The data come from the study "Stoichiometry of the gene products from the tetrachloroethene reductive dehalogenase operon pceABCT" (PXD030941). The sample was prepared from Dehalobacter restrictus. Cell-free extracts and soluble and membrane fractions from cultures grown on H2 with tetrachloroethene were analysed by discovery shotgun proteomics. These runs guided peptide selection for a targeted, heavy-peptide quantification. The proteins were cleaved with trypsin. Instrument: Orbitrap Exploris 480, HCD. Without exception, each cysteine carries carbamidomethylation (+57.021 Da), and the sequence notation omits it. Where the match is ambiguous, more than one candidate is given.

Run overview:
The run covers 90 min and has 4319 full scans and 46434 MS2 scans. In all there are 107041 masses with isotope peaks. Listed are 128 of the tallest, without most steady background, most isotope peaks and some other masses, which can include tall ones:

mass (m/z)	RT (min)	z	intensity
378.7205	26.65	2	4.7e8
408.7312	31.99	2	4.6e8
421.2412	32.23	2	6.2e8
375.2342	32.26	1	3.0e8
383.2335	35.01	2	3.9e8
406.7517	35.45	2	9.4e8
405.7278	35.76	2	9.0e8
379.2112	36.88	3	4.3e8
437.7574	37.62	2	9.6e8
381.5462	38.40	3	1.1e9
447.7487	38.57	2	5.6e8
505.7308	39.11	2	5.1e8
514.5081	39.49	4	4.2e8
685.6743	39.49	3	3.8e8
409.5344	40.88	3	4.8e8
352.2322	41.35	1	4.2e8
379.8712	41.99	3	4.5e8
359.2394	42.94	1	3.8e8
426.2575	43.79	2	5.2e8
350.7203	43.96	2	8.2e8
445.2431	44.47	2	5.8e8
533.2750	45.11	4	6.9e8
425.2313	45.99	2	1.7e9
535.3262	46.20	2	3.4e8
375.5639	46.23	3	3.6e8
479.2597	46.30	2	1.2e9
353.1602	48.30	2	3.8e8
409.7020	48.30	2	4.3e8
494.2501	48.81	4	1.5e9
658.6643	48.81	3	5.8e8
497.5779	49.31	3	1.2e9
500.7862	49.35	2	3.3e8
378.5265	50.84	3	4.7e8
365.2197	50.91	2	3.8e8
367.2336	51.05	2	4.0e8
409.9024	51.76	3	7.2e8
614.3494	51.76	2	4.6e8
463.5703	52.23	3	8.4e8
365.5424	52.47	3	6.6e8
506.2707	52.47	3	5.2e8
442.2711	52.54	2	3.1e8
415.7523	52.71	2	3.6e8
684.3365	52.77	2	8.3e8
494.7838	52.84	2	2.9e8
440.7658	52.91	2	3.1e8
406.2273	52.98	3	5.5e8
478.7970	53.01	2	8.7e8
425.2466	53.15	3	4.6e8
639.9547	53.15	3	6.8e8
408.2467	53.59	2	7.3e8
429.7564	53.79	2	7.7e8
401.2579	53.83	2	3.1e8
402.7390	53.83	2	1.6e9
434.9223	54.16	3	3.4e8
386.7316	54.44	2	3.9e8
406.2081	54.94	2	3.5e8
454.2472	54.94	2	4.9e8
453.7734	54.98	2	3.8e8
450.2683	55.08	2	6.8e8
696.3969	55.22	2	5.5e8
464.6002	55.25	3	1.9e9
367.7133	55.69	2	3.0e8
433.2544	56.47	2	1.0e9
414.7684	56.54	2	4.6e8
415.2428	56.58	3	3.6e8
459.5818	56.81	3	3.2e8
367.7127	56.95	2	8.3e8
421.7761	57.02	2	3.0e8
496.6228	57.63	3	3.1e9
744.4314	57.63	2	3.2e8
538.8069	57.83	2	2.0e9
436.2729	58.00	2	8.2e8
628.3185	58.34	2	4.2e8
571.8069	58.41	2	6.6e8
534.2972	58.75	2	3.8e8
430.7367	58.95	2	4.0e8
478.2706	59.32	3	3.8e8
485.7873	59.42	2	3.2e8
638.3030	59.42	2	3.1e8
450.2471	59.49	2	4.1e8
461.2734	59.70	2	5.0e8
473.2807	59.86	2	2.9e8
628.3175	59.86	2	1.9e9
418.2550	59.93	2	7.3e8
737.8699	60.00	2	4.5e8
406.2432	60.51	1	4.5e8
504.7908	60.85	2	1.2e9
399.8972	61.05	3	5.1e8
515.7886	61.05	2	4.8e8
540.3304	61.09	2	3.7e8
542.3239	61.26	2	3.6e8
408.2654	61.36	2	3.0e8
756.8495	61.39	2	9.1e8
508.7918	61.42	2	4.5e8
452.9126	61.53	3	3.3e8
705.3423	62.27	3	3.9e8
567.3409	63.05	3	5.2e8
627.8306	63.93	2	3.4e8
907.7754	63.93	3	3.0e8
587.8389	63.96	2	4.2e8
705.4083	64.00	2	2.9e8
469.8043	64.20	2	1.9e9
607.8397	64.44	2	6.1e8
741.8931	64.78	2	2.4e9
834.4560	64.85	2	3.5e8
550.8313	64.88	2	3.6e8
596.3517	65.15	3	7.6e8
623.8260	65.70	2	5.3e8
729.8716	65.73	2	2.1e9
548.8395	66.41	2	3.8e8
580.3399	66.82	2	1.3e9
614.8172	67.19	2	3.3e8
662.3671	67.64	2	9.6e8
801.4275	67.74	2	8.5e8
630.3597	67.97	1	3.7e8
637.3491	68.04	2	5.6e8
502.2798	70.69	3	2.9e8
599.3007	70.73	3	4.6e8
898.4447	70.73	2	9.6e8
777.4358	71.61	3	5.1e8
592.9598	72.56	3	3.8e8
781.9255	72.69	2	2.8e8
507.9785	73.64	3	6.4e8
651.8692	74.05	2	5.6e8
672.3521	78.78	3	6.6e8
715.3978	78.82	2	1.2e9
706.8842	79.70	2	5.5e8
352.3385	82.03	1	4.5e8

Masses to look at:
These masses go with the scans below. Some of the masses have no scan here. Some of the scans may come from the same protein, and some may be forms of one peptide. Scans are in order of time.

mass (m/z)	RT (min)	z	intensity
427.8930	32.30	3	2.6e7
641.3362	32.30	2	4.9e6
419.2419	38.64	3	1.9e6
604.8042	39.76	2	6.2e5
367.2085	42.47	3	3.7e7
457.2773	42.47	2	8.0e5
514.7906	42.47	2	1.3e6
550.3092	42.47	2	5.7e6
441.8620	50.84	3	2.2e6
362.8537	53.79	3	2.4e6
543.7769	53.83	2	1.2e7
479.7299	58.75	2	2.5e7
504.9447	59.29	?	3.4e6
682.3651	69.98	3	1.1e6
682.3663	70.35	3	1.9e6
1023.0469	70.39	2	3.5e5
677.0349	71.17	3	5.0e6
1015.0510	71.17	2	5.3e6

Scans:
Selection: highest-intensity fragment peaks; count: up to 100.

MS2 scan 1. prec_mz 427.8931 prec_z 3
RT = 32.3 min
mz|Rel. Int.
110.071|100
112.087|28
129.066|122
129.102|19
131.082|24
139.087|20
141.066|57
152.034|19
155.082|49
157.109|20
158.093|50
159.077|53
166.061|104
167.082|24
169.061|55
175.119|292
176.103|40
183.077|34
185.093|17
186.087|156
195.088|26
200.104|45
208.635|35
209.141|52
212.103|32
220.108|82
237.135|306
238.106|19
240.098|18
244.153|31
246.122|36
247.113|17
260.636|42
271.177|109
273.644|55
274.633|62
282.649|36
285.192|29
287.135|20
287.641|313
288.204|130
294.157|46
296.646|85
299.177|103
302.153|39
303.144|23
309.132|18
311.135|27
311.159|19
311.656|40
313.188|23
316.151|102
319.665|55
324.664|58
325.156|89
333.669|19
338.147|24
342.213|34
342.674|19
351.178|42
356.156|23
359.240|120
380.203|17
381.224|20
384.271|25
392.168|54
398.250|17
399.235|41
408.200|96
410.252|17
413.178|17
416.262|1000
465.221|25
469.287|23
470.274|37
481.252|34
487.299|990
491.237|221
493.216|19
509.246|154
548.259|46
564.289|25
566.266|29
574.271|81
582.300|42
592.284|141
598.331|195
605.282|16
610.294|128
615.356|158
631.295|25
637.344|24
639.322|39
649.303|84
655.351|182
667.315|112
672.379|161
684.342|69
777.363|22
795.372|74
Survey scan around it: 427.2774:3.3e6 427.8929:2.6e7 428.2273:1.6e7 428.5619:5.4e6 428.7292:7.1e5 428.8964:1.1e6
Assignment: VHGGGTTGQAGALR (99%)
Fragment matches: 110.071 [imm H] | 112.087 [imm R-NH3] | 129.066 [internal AG] | 131.082 [internal GT-CO] | 141.066 [internal GT-H2O] | 157.109 [y1-H2O] | 158.093 [y1-NH3] | 159.077 [internal GT] | 175.119 [y1] | 186.087 [internal GQ] | 195.088 [internal HG] | 200.104 [internal QA] | 208.635 [y4^2+] | 209.141 [a2] | 237.135 [b2] | 244.153 [y5^2+] | 246.122 [b6-H2O^2+] | 271.177 [y2-NH3] | 287.135 [internal TGQ] | 288.204 [y2] | 294.157 [b3] | 296.646 [b7-H2O^2+] | 309.132 [internal HGGG] | 313.188 [internal AGAL] | 325.156 [b8-H2O^2+] | 342.213 [y3-NH3] | 351.178 [b4] | 359.240 [y3] | 380.203 [a5] | 398.250 [y4-H2O] | 399.235 [y4-NH3] | 408.200 [b5] | 416.262 [y4] | 470.274 [y5-NH3] | 481.252 [a6] | 487.299 [y5] | 491.237 [b6-H2O] | 509.246 [b6] | 582.300 [a7] | 592.284 [b7-H2O] | 598.331 [y6-NH3] | 610.294 [b7] | 615.356 [y6] | 639.322 [a8] | 649.303 [b8-H2O] | 655.351 [y7-NH3] | 667.315 [b8] | 672.379 [y7] | 777.363 [b9-H2O] | 795.372 [b9]

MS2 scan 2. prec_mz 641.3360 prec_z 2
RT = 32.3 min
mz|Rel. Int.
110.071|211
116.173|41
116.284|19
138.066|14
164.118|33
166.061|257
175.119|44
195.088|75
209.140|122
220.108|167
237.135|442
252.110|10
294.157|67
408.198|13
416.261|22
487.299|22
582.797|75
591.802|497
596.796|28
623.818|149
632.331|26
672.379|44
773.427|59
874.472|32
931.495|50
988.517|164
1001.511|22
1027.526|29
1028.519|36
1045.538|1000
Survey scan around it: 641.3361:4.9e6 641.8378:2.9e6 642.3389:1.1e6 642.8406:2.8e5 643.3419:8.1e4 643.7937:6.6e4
Same neutral mass as scan 1, at another charge and at about the same time. Shared peaks include scan 1's b2, b3, b5, y1, y4, y5 and y7.
Assignment: VHGGGTTGQAGALR (99%)
Fragment matches: 110.071 [imm H] | 175.119 [y1] | 195.088 [internal HG] | 209.140 [a2] | 237.135 [b2] | 252.110 [internal HGG] | 294.157 [b3] | 408.198 [b5] | 416.261 [y4] | 487.299 [y5] | 582.797 [y13-H2O^2+] | 591.802 [y13^2+] | 632.331 [parent-H2O^2+] | 672.379 [y7] | 773.427 [y8] | 874.472 [y9] | 931.495 [y10] | 988.517 [y11] | 1027.526 [y12-H2O] | 1028.519 [y12-NH3] | 1045.538 [y12]

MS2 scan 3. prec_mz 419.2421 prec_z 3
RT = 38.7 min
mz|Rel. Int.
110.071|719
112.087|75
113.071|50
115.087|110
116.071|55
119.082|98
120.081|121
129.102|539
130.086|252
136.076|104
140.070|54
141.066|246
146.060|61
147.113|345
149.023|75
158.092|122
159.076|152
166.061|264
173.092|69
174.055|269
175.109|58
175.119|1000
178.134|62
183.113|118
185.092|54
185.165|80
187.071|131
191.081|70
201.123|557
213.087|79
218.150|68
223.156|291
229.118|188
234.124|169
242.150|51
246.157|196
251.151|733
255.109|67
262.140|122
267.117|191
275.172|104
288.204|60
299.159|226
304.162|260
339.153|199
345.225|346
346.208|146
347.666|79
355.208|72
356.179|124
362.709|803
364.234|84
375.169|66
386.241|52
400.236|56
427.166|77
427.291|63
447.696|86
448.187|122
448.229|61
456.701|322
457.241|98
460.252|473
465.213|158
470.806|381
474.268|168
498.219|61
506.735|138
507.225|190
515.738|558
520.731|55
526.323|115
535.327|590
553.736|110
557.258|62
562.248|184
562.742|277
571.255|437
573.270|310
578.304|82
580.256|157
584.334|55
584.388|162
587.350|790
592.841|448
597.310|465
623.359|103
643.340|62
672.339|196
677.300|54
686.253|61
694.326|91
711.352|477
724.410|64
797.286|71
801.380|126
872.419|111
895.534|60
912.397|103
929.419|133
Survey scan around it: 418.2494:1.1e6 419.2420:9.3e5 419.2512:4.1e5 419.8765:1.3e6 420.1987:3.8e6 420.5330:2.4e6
Assignment: ADESLRPALKR (95%)
Fragment matches: 112.087 [imm R-NH3] | 158.092 [y1-NH3] | 159.076 [a2] | 175.119 [y1] | 187.071 [b2] | 427.291 [y7^2+] | 470.806 [y8^2+] | 498.219 [b5-H2O] | 526.323 [y9-H2O^2+] | 535.327 [y9^2+] | 584.388 [y5] | 592.841 [y10^2+]

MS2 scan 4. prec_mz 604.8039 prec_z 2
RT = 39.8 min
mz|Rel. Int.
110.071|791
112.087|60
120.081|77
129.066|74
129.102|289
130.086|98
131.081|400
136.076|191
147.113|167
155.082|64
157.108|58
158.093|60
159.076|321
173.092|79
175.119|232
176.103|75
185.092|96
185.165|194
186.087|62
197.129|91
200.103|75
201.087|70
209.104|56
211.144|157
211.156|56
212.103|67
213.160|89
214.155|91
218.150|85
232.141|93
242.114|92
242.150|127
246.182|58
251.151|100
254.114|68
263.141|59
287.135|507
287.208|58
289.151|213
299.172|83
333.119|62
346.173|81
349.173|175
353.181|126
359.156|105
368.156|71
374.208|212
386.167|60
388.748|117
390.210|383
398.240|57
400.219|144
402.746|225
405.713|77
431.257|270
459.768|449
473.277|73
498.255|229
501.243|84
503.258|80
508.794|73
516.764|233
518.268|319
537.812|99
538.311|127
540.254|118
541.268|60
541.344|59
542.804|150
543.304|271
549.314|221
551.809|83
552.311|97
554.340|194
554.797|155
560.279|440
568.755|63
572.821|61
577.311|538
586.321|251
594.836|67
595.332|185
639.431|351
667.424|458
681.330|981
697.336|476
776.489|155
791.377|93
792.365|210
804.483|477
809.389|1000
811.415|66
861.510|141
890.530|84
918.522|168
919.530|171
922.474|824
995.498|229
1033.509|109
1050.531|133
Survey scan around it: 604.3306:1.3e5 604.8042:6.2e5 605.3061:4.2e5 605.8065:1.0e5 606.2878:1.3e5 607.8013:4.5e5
Assignment: SAQLQYQGTGR (99%)
Fragment matches: 112.087 [imm R-NH3] | 131.081 [a2] | 136.076 [imm Y] | 157.108 [y1-H2O] | 158.093 [y1-NH3] | 159.076 [b2] | 175.119 [y1] | 232.141 [y2] | 287.135 [b3] | 390.210 [y4] | 400.219 [b4] | 501.243 [y5-NH3] | 516.764 [y9-H2O^2+] | 518.268 [y5] | 681.330 [y6] | 791.377 [y7-H2O] | 792.365 [y7-NH3] | 809.389 [y7] | 922.474 [y8] | 1033.509 [y9-NH3] | 1050.531 [y9]

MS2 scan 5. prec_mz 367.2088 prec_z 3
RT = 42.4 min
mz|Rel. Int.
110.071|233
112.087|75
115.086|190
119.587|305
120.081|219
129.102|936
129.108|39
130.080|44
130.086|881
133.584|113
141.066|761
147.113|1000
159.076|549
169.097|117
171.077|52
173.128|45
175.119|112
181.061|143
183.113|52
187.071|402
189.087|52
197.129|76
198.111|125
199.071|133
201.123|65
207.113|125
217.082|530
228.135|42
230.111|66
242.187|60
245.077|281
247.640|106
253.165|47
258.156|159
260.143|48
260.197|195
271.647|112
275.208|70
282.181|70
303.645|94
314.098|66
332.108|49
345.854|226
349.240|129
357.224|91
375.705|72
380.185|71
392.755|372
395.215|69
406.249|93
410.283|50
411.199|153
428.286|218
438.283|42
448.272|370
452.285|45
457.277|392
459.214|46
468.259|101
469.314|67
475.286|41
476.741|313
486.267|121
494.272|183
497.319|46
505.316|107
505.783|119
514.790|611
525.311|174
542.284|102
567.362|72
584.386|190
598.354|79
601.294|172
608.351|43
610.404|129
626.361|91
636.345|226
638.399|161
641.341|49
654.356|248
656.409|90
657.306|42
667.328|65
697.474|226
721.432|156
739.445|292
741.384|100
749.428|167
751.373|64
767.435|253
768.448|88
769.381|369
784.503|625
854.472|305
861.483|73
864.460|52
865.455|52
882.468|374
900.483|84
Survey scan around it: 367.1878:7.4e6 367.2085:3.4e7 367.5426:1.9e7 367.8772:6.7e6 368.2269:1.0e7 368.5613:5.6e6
Against scan 3, the neutral mass is about 156.10 Da lighter. Shared peaks include scan 3's b2. Shifted by that mass, divided by the ion's charge: scan 3's y5 to 428.286 (y4 here), y7^2+ to 349.240 (y6^2+ here), y8^2+ to 392.755 (y7^2+ here), y9^2+ to 457.277 (y8^2+ here), y10^2+ to 514.790 (y9^2+ here).
Assignment: ADESLRPALK (99%)
Fragment matches: 112.087 [imm R-NH3] | 129.102 [y1-H2O] | 130.086 [y1-NH3] | 147.113 [y1] | 159.076 [a2] | 187.071 [b2] | 242.187 [y2-H2O] | 260.197 [y2] | 282.181 [internal PAL] | 314.098 [internal DES-H2O] | 332.108 [internal DES] | 349.240 [y6^2+] | 357.224 [internal SLR] | 392.755 [y7^2+] | 428.286 [y4] | 438.283 [internal LRPA] | 448.272 [y8-H2O^2+] | 457.277 [y8^2+] | 486.267 [internal ESLR] | 505.783 [y9-H2O^2+] | 514.790 [y9^2+] | 567.362 [y5-NH3] | 584.386 [y5] | 697.474 [y6] | 741.384 [a7] | 751.373 [b7-H2O] | 769.381 [b7] | 784.503 [y7]

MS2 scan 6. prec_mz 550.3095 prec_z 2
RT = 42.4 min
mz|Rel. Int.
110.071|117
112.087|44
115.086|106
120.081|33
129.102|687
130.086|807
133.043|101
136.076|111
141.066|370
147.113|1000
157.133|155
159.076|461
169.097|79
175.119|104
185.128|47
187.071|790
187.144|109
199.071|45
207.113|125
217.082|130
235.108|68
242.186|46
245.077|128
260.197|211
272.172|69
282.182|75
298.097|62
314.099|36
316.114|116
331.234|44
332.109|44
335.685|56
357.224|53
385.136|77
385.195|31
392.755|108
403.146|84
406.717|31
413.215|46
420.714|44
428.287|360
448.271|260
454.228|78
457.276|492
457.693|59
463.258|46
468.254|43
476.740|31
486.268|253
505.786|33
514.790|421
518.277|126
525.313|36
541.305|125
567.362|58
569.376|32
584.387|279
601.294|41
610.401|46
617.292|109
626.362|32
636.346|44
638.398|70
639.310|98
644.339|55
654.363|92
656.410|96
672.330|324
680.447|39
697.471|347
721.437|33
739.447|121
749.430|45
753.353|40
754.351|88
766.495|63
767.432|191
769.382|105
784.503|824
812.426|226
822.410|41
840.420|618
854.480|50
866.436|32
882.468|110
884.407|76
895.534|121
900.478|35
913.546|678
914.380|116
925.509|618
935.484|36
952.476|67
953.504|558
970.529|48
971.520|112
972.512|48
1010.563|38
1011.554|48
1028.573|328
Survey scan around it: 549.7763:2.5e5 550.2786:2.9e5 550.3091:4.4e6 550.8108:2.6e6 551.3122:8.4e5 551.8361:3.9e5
The same neutral mass as scan 5, in a different charge state and at about the same time. Shared peaks include scan 5's y2, y4, y5, y6, y7, y7^2+, y8^2+ and y9^2+.
Assignment: ADESLRPALK (99%)
Fragment matches: 112.087 [imm R-NH3] | 129.102 [y1-H2O] | 130.086 [y1-NH3] | 147.113 [y1] | 157.133 [internal AL-CO] | 159.076 [a2] | 169.097 [internal PA] | 185.128 [internal AL] | 187.071 [b2] | 199.071 [internal ES-H2O] | 217.082 [internal ES] | 242.186 [y2-H2O] | 245.077 [internal DE] | 260.197 [y2] | 282.182 [internal PAL] | 314.099 [internal DES-H2O] | 316.114 [b3] | 331.234 [y3] | 332.109 [internal DES] | 357.224 [internal SLR] | 385.136 [b4-H2O] | 385.195 [b7^2+] | 392.755 [y7^2+] | 403.146 [b4] | 420.714 [b8^2+] | 428.287 [y4] | 448.271 [y8-H2O^2+] | 457.276 [y8^2+] | 468.254 [b9-H2O^2+] | 486.268 [internal ESLR] | 505.786 [y9-H2O^2+] | 514.790 [y9^2+] | 541.305 [parent-H2O^2+] | 567.362 [y5-NH3] | 584.387 [y5] | 644.339 [a6] | 672.330 [b6] | 680.447 [y6-NH3] | 697.471 [y6] | 766.495 [y7-H2O] | 769.382 [b7] | 784.503 [y7] | 812.426 [a8] | 822.410 [b8-H2O] | 840.420 [b8] | 895.534 [y8-H2O] | 913.546 [y8] | 925.509 [a9] | 953.504 [b9] | 1010.563 [y9-H2O] | 1011.554 [y9-NH3] | 1028.573 [y9]

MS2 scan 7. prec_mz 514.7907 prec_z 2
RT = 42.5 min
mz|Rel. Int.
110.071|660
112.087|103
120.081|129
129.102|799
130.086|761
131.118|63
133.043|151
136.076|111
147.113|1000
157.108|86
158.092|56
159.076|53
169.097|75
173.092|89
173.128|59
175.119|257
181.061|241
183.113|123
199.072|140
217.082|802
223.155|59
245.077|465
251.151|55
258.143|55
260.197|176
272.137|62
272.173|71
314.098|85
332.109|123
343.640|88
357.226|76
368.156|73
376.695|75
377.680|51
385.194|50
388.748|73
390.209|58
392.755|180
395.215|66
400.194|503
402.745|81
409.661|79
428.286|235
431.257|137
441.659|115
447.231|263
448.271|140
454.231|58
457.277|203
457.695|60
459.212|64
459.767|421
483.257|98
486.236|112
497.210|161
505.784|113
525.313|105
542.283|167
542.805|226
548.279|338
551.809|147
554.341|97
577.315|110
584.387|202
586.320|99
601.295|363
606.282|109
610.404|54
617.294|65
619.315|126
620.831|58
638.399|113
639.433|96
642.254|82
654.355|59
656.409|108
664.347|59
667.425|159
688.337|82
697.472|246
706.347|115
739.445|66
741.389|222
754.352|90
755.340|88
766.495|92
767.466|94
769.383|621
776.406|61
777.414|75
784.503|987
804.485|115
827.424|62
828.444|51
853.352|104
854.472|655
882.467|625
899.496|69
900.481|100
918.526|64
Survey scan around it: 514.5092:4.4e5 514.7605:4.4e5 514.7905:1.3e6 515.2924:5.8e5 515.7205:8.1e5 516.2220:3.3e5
Against scan 6, this peptide measures about 71.04 Da lighter. The two peak together, so the shorter may have broken off the longer in the ion source. Shared peaks include scan 6's y1, y2, y4, y5, y6, y7, y7^2+ and y8^2+. Moved by the same mass, divided by the ion's charge: that scan's b3 to 245.077 (b2 here), b4 to 332.109 (b3 here), b6 to 601.295 (b5 here), b8 to 769.383 (b7 here), b8^2+ to 385.194 (b7^2+ here).
Assignment: DESLRPALK (99%)
Fragment matches: 112.087 [imm R-NH3] | 129.102 [y1-H2O] | 130.086 [y1-NH3] | 147.113 [y1] | 169.097 [internal PA] | 217.082 [a2] | 245.077 [b2] | 260.197 [y2] | 314.098 [b3-H2O] | 332.109 [b3] | 357.226 [internal SLR] | 385.194 [b7^2+] | 392.755 [y7^2+] | 428.286 [y4] | 448.271 [y8-H2O^2+] | 457.277 [y8^2+] | 505.784 [parent-H2O^2+] | 584.387 [y5] | 601.295 [b5] | 697.472 [y6] | 741.389 [a7] | 766.495 [y7-H2O] | 769.383 [b7] | 784.503 [y7] | 854.472 [a8] | 882.467 [b8]

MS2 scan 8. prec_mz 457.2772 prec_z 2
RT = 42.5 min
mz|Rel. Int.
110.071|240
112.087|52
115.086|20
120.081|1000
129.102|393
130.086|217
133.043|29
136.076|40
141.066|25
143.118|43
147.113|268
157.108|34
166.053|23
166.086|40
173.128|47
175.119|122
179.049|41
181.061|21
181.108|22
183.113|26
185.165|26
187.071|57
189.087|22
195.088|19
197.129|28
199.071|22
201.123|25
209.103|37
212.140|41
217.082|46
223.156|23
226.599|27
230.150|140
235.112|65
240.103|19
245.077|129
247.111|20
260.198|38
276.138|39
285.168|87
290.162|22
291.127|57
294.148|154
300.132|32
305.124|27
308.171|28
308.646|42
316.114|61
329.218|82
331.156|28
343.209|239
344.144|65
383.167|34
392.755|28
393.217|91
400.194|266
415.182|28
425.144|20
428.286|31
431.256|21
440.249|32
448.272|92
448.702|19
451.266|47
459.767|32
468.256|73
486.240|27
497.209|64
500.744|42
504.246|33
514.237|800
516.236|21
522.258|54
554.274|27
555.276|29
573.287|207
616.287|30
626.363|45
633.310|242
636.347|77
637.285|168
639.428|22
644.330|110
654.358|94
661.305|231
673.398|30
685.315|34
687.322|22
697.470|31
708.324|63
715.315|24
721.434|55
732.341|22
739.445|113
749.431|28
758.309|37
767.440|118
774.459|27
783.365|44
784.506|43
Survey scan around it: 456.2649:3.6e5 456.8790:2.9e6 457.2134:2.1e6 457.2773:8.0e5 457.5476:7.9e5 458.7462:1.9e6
Relative to scan 7, the neutral mass is about 115.03 Da lighter. The two peak together, so the shorter may have broken off the longer in the ion source. Shared peaks include scan 7's y1, y2, y4, y6, y7 and y7^2+. Moved by the same mass: that scan's b3 to 217.082 (b2 here), b7 to 654.358 (b6 here), b8 to 767.440 (b7 here).
Assignment: ESLRPALK (50%)
Fragment matches: 112.087 [imm R-NH3] | 129.102 [y1-H2O] | 130.086 [y1-NH3] | 147.113 [y1] | 189.087 [a2] | 199.071 [b2-H2O] | 217.082 [b2] | 260.198 [y2] | 392.755 [y7^2+] | 428.286 [y4] | 448.272 [parent-H2O^2+] | 468.256 [b4-H2O] | 626.363 [a6] | 636.347 [b6-H2O] | 654.358 [b6] | 697.470 [y6] | 739.445 [a7] | 749.431 [b7-H2O] | 767.440 [b7] | 784.506 [y7]

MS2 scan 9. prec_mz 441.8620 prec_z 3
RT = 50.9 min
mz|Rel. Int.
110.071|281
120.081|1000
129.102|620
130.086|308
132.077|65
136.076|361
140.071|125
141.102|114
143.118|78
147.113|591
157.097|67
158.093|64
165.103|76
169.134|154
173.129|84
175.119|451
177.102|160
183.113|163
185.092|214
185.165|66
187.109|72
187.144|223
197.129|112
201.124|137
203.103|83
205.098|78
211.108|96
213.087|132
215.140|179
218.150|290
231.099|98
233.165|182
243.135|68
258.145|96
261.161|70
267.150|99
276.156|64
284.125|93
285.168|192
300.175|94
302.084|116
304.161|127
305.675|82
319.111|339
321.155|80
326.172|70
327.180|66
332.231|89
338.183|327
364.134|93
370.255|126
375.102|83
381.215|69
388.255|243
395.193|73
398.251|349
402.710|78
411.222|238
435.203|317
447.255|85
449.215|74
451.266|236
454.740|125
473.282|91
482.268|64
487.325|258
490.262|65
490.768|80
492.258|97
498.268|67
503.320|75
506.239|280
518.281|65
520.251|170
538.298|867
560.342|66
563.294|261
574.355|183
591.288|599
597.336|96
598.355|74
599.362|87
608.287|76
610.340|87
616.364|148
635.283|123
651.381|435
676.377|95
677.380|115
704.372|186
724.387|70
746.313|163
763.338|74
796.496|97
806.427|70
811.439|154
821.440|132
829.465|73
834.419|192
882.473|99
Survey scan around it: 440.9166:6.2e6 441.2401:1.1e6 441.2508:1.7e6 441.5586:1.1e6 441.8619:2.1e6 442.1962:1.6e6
Assignment: not identified
Some peaks fit a peptide that may have been co-isolated: YREAALEVGLAK (3+), giving 147.113 [y1] | 218.150 [y2] | 388.255 [y4] | 449.215 [b3] | 487.325 [y5] | 520.251 [b4] | 591.288 [b5] | 616.364 [y6] | 704.372 [b6]

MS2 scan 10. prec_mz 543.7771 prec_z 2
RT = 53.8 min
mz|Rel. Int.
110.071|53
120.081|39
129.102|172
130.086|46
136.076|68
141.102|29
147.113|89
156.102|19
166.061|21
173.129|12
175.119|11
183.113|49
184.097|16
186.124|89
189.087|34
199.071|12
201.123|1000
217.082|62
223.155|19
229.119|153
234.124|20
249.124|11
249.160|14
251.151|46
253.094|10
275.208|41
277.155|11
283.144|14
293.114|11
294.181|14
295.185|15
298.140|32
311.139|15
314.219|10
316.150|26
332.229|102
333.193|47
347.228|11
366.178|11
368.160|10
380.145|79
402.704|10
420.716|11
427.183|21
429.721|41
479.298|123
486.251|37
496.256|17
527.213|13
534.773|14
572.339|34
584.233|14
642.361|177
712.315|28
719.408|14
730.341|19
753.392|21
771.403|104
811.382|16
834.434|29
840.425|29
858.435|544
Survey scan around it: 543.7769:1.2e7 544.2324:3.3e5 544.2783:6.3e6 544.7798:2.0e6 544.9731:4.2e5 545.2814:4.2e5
Assignment: DLSEYFGKK (99%)
Fragment matches: 120.081 [imm F] | 129.102 [y1-H2O] | 130.086 [y1-NH3] | 136.076 [imm Y] | 147.113 [y1] | 186.124 [internal GK] | 189.087 [internal SE-CO] | 199.071 [internal SE-H2O] | 201.123 [a2] | 217.082 [internal SE] | 229.119 [b2] | 275.208 [y2] | 283.144 [internal YF-CO] | 293.114 [internal EY] | 298.140 [b3-H2O] | 311.139 [internal YF] | 314.219 [y3-H2O] | 316.150 [b3] | 332.229 [y3] | 333.193 [internal FGK] | 368.160 [internal YFG] | 380.145 [internal SEY] | 420.716 [y7-H2O^2+] | 427.183 [b4-H2O] | 429.721 [y7^2+] | 479.298 [y4] | 496.256 [internal YFGK] | 527.213 [internal SEYF] | 534.773 [parent-H2O^2+] | 642.361 [y5] | 753.392 [y6-H2O] | 771.403 [y6] | 840.425 [y7-H2O] | 858.435 [y7]

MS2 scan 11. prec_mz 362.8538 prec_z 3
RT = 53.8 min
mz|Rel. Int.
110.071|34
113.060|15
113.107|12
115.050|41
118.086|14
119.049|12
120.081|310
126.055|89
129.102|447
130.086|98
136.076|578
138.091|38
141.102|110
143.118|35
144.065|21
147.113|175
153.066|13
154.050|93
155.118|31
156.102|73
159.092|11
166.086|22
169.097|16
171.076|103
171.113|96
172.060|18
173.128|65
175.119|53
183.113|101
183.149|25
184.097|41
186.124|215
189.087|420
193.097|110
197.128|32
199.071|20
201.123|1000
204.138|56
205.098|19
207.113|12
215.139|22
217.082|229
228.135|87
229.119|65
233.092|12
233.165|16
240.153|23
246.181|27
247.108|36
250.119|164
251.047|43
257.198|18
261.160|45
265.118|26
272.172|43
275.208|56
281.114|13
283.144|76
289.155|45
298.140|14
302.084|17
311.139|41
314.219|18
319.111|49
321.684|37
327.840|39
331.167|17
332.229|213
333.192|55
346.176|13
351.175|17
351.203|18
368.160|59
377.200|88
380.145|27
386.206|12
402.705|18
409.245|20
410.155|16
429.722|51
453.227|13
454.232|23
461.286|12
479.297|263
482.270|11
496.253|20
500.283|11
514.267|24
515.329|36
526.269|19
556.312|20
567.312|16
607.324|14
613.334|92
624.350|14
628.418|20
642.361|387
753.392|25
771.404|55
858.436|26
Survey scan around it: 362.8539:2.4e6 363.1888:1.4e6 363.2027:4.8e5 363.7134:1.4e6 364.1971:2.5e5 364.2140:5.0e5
The same neutral mass as scan 10, in a different charge state and at about the same time. Recurring here: scan 10's y1, y2, y3, y4, y5, y6, y7 and y7^2+.
Assignment: DLSEYFGKK (99%)
Fragment matches: 120.081 [imm F] | 129.102 [y1-H2O] | 130.086 [y1-NH3] | 136.076 [imm Y] | 147.113 [y1] | 186.124 [internal GK] | 189.087 [internal SE-CO] | 199.071 [internal SE-H2O] | 201.123 [a2] | 205.098 [internal FG] | 217.082 [internal SE] | 229.119 [b2] | 240.153 [y4^2+] | 257.198 [y2-H2O] | 275.208 [y2] | 283.144 [internal YF-CO] | 298.140 [b3-H2O] | 311.139 [internal YF] | 314.219 [y3-H2O] | 321.684 [y5^2+] | 332.229 [y3] | 333.192 [internal FGK] | 368.160 [internal YFG] | 377.200 [y6-H2O^2+] | 380.145 [internal SEY] | 386.206 [y6^2+] | 429.722 [y7^2+] | 461.286 [y4-H2O] | 479.297 [y4] | 496.253 [internal YFGK] | 642.361 [y5] | 753.392 [y6-H2O] | 771.404 [y6] | 858.436 [y7]

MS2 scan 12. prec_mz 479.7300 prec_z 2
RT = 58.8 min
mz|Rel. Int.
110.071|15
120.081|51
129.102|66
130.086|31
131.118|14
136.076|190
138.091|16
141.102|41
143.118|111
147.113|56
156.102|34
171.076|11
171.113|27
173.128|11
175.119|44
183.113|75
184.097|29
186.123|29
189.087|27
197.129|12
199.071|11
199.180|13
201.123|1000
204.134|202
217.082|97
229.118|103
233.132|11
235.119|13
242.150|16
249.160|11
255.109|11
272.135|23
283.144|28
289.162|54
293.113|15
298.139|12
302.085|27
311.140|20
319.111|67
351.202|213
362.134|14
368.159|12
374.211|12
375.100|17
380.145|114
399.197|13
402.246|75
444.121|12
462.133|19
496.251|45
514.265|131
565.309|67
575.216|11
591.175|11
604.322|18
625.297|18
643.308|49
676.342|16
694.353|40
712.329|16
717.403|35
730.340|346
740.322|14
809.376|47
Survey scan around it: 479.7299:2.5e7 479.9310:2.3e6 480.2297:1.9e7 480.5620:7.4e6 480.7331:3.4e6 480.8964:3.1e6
Against scan 11, this peptide measures about 128.09 Da lighter. The peaks in common include scan 11's b2 and y1. Shifted by that mass: that scan's y3 to 204.134 (y2 here), y4 to 351.202 (y3 here), y5 to 514.265 (y4 here), y6 to 643.308 (y5 here), y7 to 730.340 (y6 here).
Assignment: DLSEYFGK (99%)
Fragment matches: 120.081 [imm F] | 129.102 [y1-H2O] | 130.086 [y1-NH3] | 136.076 [imm Y] | 147.113 [y1] | 186.123 [y2-H2O] | 189.087 [internal SE-CO] | 199.071 [internal SE-H2O] | 201.123 [a2] | 204.134 [y2] | 217.082 [internal SE] | 229.118 [b2] | 283.144 [internal YF-CO] | 293.113 [internal EY] | 298.139 [b3-H2O] | 311.140 [internal YF] | 351.202 [y3] | 362.134 [internal SEY-H2O] | 368.159 [internal YFG] | 380.145 [internal SEY] | 514.265 [y4] | 625.297 [y5-H2O] | 643.308 [y5] | 712.329 [y6-H2O] | 730.340 [y6]

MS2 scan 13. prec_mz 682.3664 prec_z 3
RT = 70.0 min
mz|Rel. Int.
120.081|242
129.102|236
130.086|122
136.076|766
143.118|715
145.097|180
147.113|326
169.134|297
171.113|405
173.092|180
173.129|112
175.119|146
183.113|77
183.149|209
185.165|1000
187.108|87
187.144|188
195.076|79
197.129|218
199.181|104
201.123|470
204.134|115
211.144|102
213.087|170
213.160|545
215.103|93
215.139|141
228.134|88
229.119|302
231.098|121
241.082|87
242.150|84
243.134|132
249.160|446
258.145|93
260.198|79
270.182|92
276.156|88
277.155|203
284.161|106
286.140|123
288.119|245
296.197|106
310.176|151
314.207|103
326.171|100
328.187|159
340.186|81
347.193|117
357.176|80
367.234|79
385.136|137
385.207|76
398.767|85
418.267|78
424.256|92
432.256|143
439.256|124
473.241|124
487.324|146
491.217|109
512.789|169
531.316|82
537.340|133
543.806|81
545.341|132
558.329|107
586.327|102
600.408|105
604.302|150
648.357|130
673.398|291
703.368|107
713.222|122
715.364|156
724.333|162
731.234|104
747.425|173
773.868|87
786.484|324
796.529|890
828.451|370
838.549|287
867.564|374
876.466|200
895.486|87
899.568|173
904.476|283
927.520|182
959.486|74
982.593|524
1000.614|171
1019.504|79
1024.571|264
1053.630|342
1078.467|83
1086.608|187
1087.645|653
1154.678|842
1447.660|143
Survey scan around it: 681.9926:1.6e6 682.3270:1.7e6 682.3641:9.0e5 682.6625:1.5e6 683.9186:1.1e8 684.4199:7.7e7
Assignment: TLEM(ox)IVQQPLEVTETLGK (90%)
Fragment matches: 129.102 [y1-H2O] | 130.086 [y1-NH3] | 147.113 [y1] | 187.108 [y2-NH3] | 187.144 [a2] | 197.129 [b2-H2O] | 201.123 [y4-NH3^2+] | 204.134 [y2] | 215.139 [b2] | 326.171 [b3-H2O] | 418.267 [y4] | 491.217 [b4] | 543.806 [y10^2+] | 604.302 [b5] | 648.357 [y6] | 703.368 [b6] | 747.425 [y7] | 876.466 [y8] | 895.486 [b8-CH4SO] | 959.486 [b8] | 1086.608 [y10]

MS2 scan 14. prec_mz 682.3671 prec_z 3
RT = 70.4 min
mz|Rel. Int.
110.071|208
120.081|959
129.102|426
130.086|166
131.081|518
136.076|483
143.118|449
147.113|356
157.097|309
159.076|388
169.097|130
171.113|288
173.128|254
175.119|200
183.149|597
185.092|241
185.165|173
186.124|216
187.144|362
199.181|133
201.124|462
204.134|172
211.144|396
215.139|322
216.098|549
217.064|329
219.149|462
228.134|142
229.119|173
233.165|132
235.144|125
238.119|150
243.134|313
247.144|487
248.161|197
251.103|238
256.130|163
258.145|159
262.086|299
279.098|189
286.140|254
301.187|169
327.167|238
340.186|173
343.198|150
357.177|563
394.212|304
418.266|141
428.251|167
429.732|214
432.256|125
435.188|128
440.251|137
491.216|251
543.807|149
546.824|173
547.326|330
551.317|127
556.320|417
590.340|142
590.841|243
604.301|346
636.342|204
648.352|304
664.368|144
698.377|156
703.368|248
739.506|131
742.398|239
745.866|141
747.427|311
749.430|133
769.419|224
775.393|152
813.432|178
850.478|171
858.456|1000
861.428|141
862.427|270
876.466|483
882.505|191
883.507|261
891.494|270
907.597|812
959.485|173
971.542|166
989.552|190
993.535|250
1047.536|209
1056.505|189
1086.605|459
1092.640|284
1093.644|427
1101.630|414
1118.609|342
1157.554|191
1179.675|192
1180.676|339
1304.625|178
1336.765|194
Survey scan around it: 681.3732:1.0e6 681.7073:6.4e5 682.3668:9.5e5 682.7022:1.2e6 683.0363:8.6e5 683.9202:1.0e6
Same precursor as scan 13 and at about the same time. Shared peaks include scan 13's y1, y2, y4, y6, y7, y8, y10 and y10^2+.
Assignment: TLEM(ox)IVQQPLEVTETLGK (99%)
Fragment matches: 129.102 [y1-H2O] | 130.086 [y1-NH3] | 147.113 [y1] | 186.124 [y2-H2O] | 187.144 [a2] | 201.124 [y4-NH3^2+] | 204.134 [y2] | 215.139 [b2] | 340.186 [internal PLE] | 418.266 [y4] | 429.732 [y8-H2O^2+] | 491.216 [b4] | 543.807 [y10^2+] | 604.301 [b5] | 648.352 [y6] | 703.368 [b6] | 747.427 [y7] | 858.456 [y8-H2O] | 876.466 [y8] | 959.485 [b8] | 971.542 [y9-H2O] | 989.552 [y9] | 1086.605 [y10]
Probable second peptide in the scan: LENVPAPVALVLK (2+), giving 243.134 [b2] | 357.177 [b3] | 739.506 [y7] | 891.494 [b9] | 907.597 [y9]

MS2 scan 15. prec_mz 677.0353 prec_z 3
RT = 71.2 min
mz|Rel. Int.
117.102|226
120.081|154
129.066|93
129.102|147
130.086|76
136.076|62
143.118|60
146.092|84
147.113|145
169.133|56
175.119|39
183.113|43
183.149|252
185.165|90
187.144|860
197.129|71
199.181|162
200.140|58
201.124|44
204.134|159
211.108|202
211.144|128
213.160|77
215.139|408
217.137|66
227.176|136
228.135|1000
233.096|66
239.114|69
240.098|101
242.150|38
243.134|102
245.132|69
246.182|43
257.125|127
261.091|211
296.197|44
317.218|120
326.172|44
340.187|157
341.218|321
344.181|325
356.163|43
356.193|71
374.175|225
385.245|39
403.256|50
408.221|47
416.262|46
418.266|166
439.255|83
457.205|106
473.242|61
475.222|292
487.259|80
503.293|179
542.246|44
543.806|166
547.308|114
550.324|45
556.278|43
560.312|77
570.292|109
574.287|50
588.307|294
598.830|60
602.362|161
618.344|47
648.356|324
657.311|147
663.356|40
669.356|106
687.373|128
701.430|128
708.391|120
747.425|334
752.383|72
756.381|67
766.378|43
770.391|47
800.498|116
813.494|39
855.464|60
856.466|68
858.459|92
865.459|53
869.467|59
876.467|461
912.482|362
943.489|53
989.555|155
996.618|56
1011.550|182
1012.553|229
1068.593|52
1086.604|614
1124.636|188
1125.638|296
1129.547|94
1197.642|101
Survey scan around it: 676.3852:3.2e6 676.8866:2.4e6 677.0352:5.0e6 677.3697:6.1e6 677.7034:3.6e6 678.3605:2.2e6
Compared with scan 13, this peptide measures about 15.99 Da lighter. The peaks in common include that scan's y1, y2, y4, y6, y7, y8, y10 and y10^2+. Shifted by that mass: scan 13's b4 to 475.222, b5 to 588.307, b6 to 687.373, b8 to 943.489.
Assignment: TLEMIVQQPLEVTETLGK (99%)
Fragment matches: 129.102 [y1-H2O] | 130.086 [y1-NH3] | 147.113 [y1] | 183.149 [internal PL-CO] | 185.165 [internal IV-CO] | 187.144 [a2] | 197.129 [b2-H2O] | 200.140 [internal VQ-CO] | 201.124 [y4-NH3^2+] | 204.134 [y2] | 211.144 [internal PL] | 213.160 [internal IV] | 215.139 [b2] | 217.137 [internal MI-CO] | 228.135 [internal VQ] | 233.096 [internal EM-CO] | 243.134 [internal LE] | 245.132 [internal MI] | 257.125 [internal QQ] | 261.091 [internal EM] | 317.218 [y3] | 326.172 [b3-H2O] | 340.187 [internal PLE] | 341.218 [internal IVQ] | 344.181 [b3] | 356.163 [internal LEM-H2O] | 356.193 [internal VQQ] | 374.175 [internal LEM] | 418.266 [y4] | 439.255 [internal PLEV] | 473.242 [internal EMIV] | 475.222 [b4] | 487.259 [internal LEMI] | 543.806 [y10^2+] | 547.308 [y5] | 560.312 [a5] | 570.292 [b5-H2O] | 588.307 [b5] | 598.830 [y11-H2O^2+] | 648.356 [y6] | 663.356 [y12-NH3^2+] | 687.373 [b6] | 747.425 [y7] | 858.459 [y8-H2O] | 876.467 [y8] | 943.489 [b8] | 989.555 [y9] | 1068.593 [y10-H2O] | 1086.604 [y10] | 1197.642 [y11-NH3]

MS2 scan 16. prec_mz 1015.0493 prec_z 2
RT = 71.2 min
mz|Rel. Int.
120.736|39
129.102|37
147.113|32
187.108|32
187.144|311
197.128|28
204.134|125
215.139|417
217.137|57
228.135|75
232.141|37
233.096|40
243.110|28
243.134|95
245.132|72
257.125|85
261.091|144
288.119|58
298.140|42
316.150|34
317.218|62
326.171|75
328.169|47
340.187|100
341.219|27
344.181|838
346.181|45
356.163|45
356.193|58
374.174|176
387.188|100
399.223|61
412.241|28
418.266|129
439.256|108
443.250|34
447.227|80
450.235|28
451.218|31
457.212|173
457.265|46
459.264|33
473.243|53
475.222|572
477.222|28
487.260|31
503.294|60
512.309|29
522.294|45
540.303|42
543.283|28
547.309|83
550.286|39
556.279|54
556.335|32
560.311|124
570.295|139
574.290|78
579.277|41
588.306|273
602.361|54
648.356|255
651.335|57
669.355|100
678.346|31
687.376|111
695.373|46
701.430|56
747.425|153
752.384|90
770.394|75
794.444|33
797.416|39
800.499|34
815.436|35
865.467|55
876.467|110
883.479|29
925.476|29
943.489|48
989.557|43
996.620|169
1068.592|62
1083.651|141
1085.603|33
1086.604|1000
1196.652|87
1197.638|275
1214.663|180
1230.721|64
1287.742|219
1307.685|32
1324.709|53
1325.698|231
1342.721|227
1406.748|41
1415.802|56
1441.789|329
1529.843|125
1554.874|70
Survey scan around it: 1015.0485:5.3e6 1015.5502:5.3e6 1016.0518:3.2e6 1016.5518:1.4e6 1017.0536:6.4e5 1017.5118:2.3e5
The same neutral mass as scan 15, in a different charge state and at about the same time. Shared peaks include scan 15's y3, y4, y5, y6, y7, y8, y9 and y10.
Assignment: TLEMIVQQPLEVTETLGK (99%)
Fragment matches: 129.102 [y1-H2O] | 147.113 [y1] | 187.108 [y2-NH3] | 187.144 [a2] | 197.128 [b2-H2O] | 204.134 [y2] | 215.139 [b2] | 217.137 [internal MI-CO] | 228.135 [internal VQ] | 233.096 [internal EM-CO] | 243.134 [internal LE] | 245.132 [internal MI] | 257.125 [internal QQ] | 261.091 [internal EM] | 317.218 [y3] | 326.171 [b3-H2O] | 340.187 [internal PLE] | 341.219 [internal IVQ] | 344.181 [b3] | 356.163 [internal LEM-H2O] | 356.193 [internal VQQ] | 374.174 [internal LEM] | 418.266 [y4] | 439.256 [internal PLEV] | 443.250 [internal LEVT] | 447.227 [a4] | 457.212 [b4-H2O] | 473.243 [internal EMIV] | 475.222 [b4] | 487.260 [internal LEMI] | 540.303 [internal PLEVT] | 547.309 [y5] | 560.311 [a5] | 570.295 [b5-H2O] | 588.306 [b5] | 648.356 [y6] | 687.376 [b6] | 747.425 [y7] | 797.416 [b7-H2O] | 815.436 [b7] | 876.467 [y8] | 925.476 [b8-H2O] | 943.489 [b8] | 989.557 [y9] | 1068.592 [y10-H2O] | 1086.604 [y10] | 1196.652 [y11-H2O] | 1197.638 [y11-NH3] | 1214.663 [y11] | 1324.709 [y12-H2O] | 1325.698 [y12-NH3] | 1342.721 [y12] | 1441.789 [y13] | 1554.874 [y14]

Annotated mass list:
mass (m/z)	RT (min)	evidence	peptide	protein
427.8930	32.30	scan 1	VHGGGTTGQAGALR	rpsI
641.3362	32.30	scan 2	VHGGGTTGQAGALR	rpsI
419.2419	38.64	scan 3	ADESLRPALKR	rpsI
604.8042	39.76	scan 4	SAQLQYQGTGR	rpsI
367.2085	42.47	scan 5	ADESLRPALK	rpsI
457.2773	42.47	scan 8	ESLRPALK (uncertain)	rpsI, if the peptide is right
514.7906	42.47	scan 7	DESLRPALK	rpsI
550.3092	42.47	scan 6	ADESLRPALK	rpsI
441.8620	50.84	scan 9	unassigned	-
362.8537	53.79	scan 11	DLSEYFGKK	rpsI
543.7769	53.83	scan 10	DLSEYFGKK	rpsI
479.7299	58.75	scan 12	DLSEYFGK	rpsI
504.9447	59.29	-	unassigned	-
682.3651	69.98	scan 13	TLEM(ox)IVQQPLEVTETLGK	rpsI
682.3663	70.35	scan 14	TLEM(ox)IVQQPLEVTETLGK	rpsI
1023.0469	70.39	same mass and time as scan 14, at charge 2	TLEM(ox)IVQQPLEVTETLGK	rpsI
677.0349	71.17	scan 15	TLEMIVQQPLEVTETLGK	rpsI
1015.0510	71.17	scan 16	TLEMIVQQPLEVTETLGK	rpsI

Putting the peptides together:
- Scans 1, 2, 3, 4, 5, 6, 7, 10, 11, 12, 13, 14, 15 and 16: 8 peptides of Small ribosomal subunit protein uS9 (rpsI, A0A857DEI6). These scans cover residues 2-12, 35-61, 68-81 and 91-101 of its 131 residues. Scan 8 may belong here too.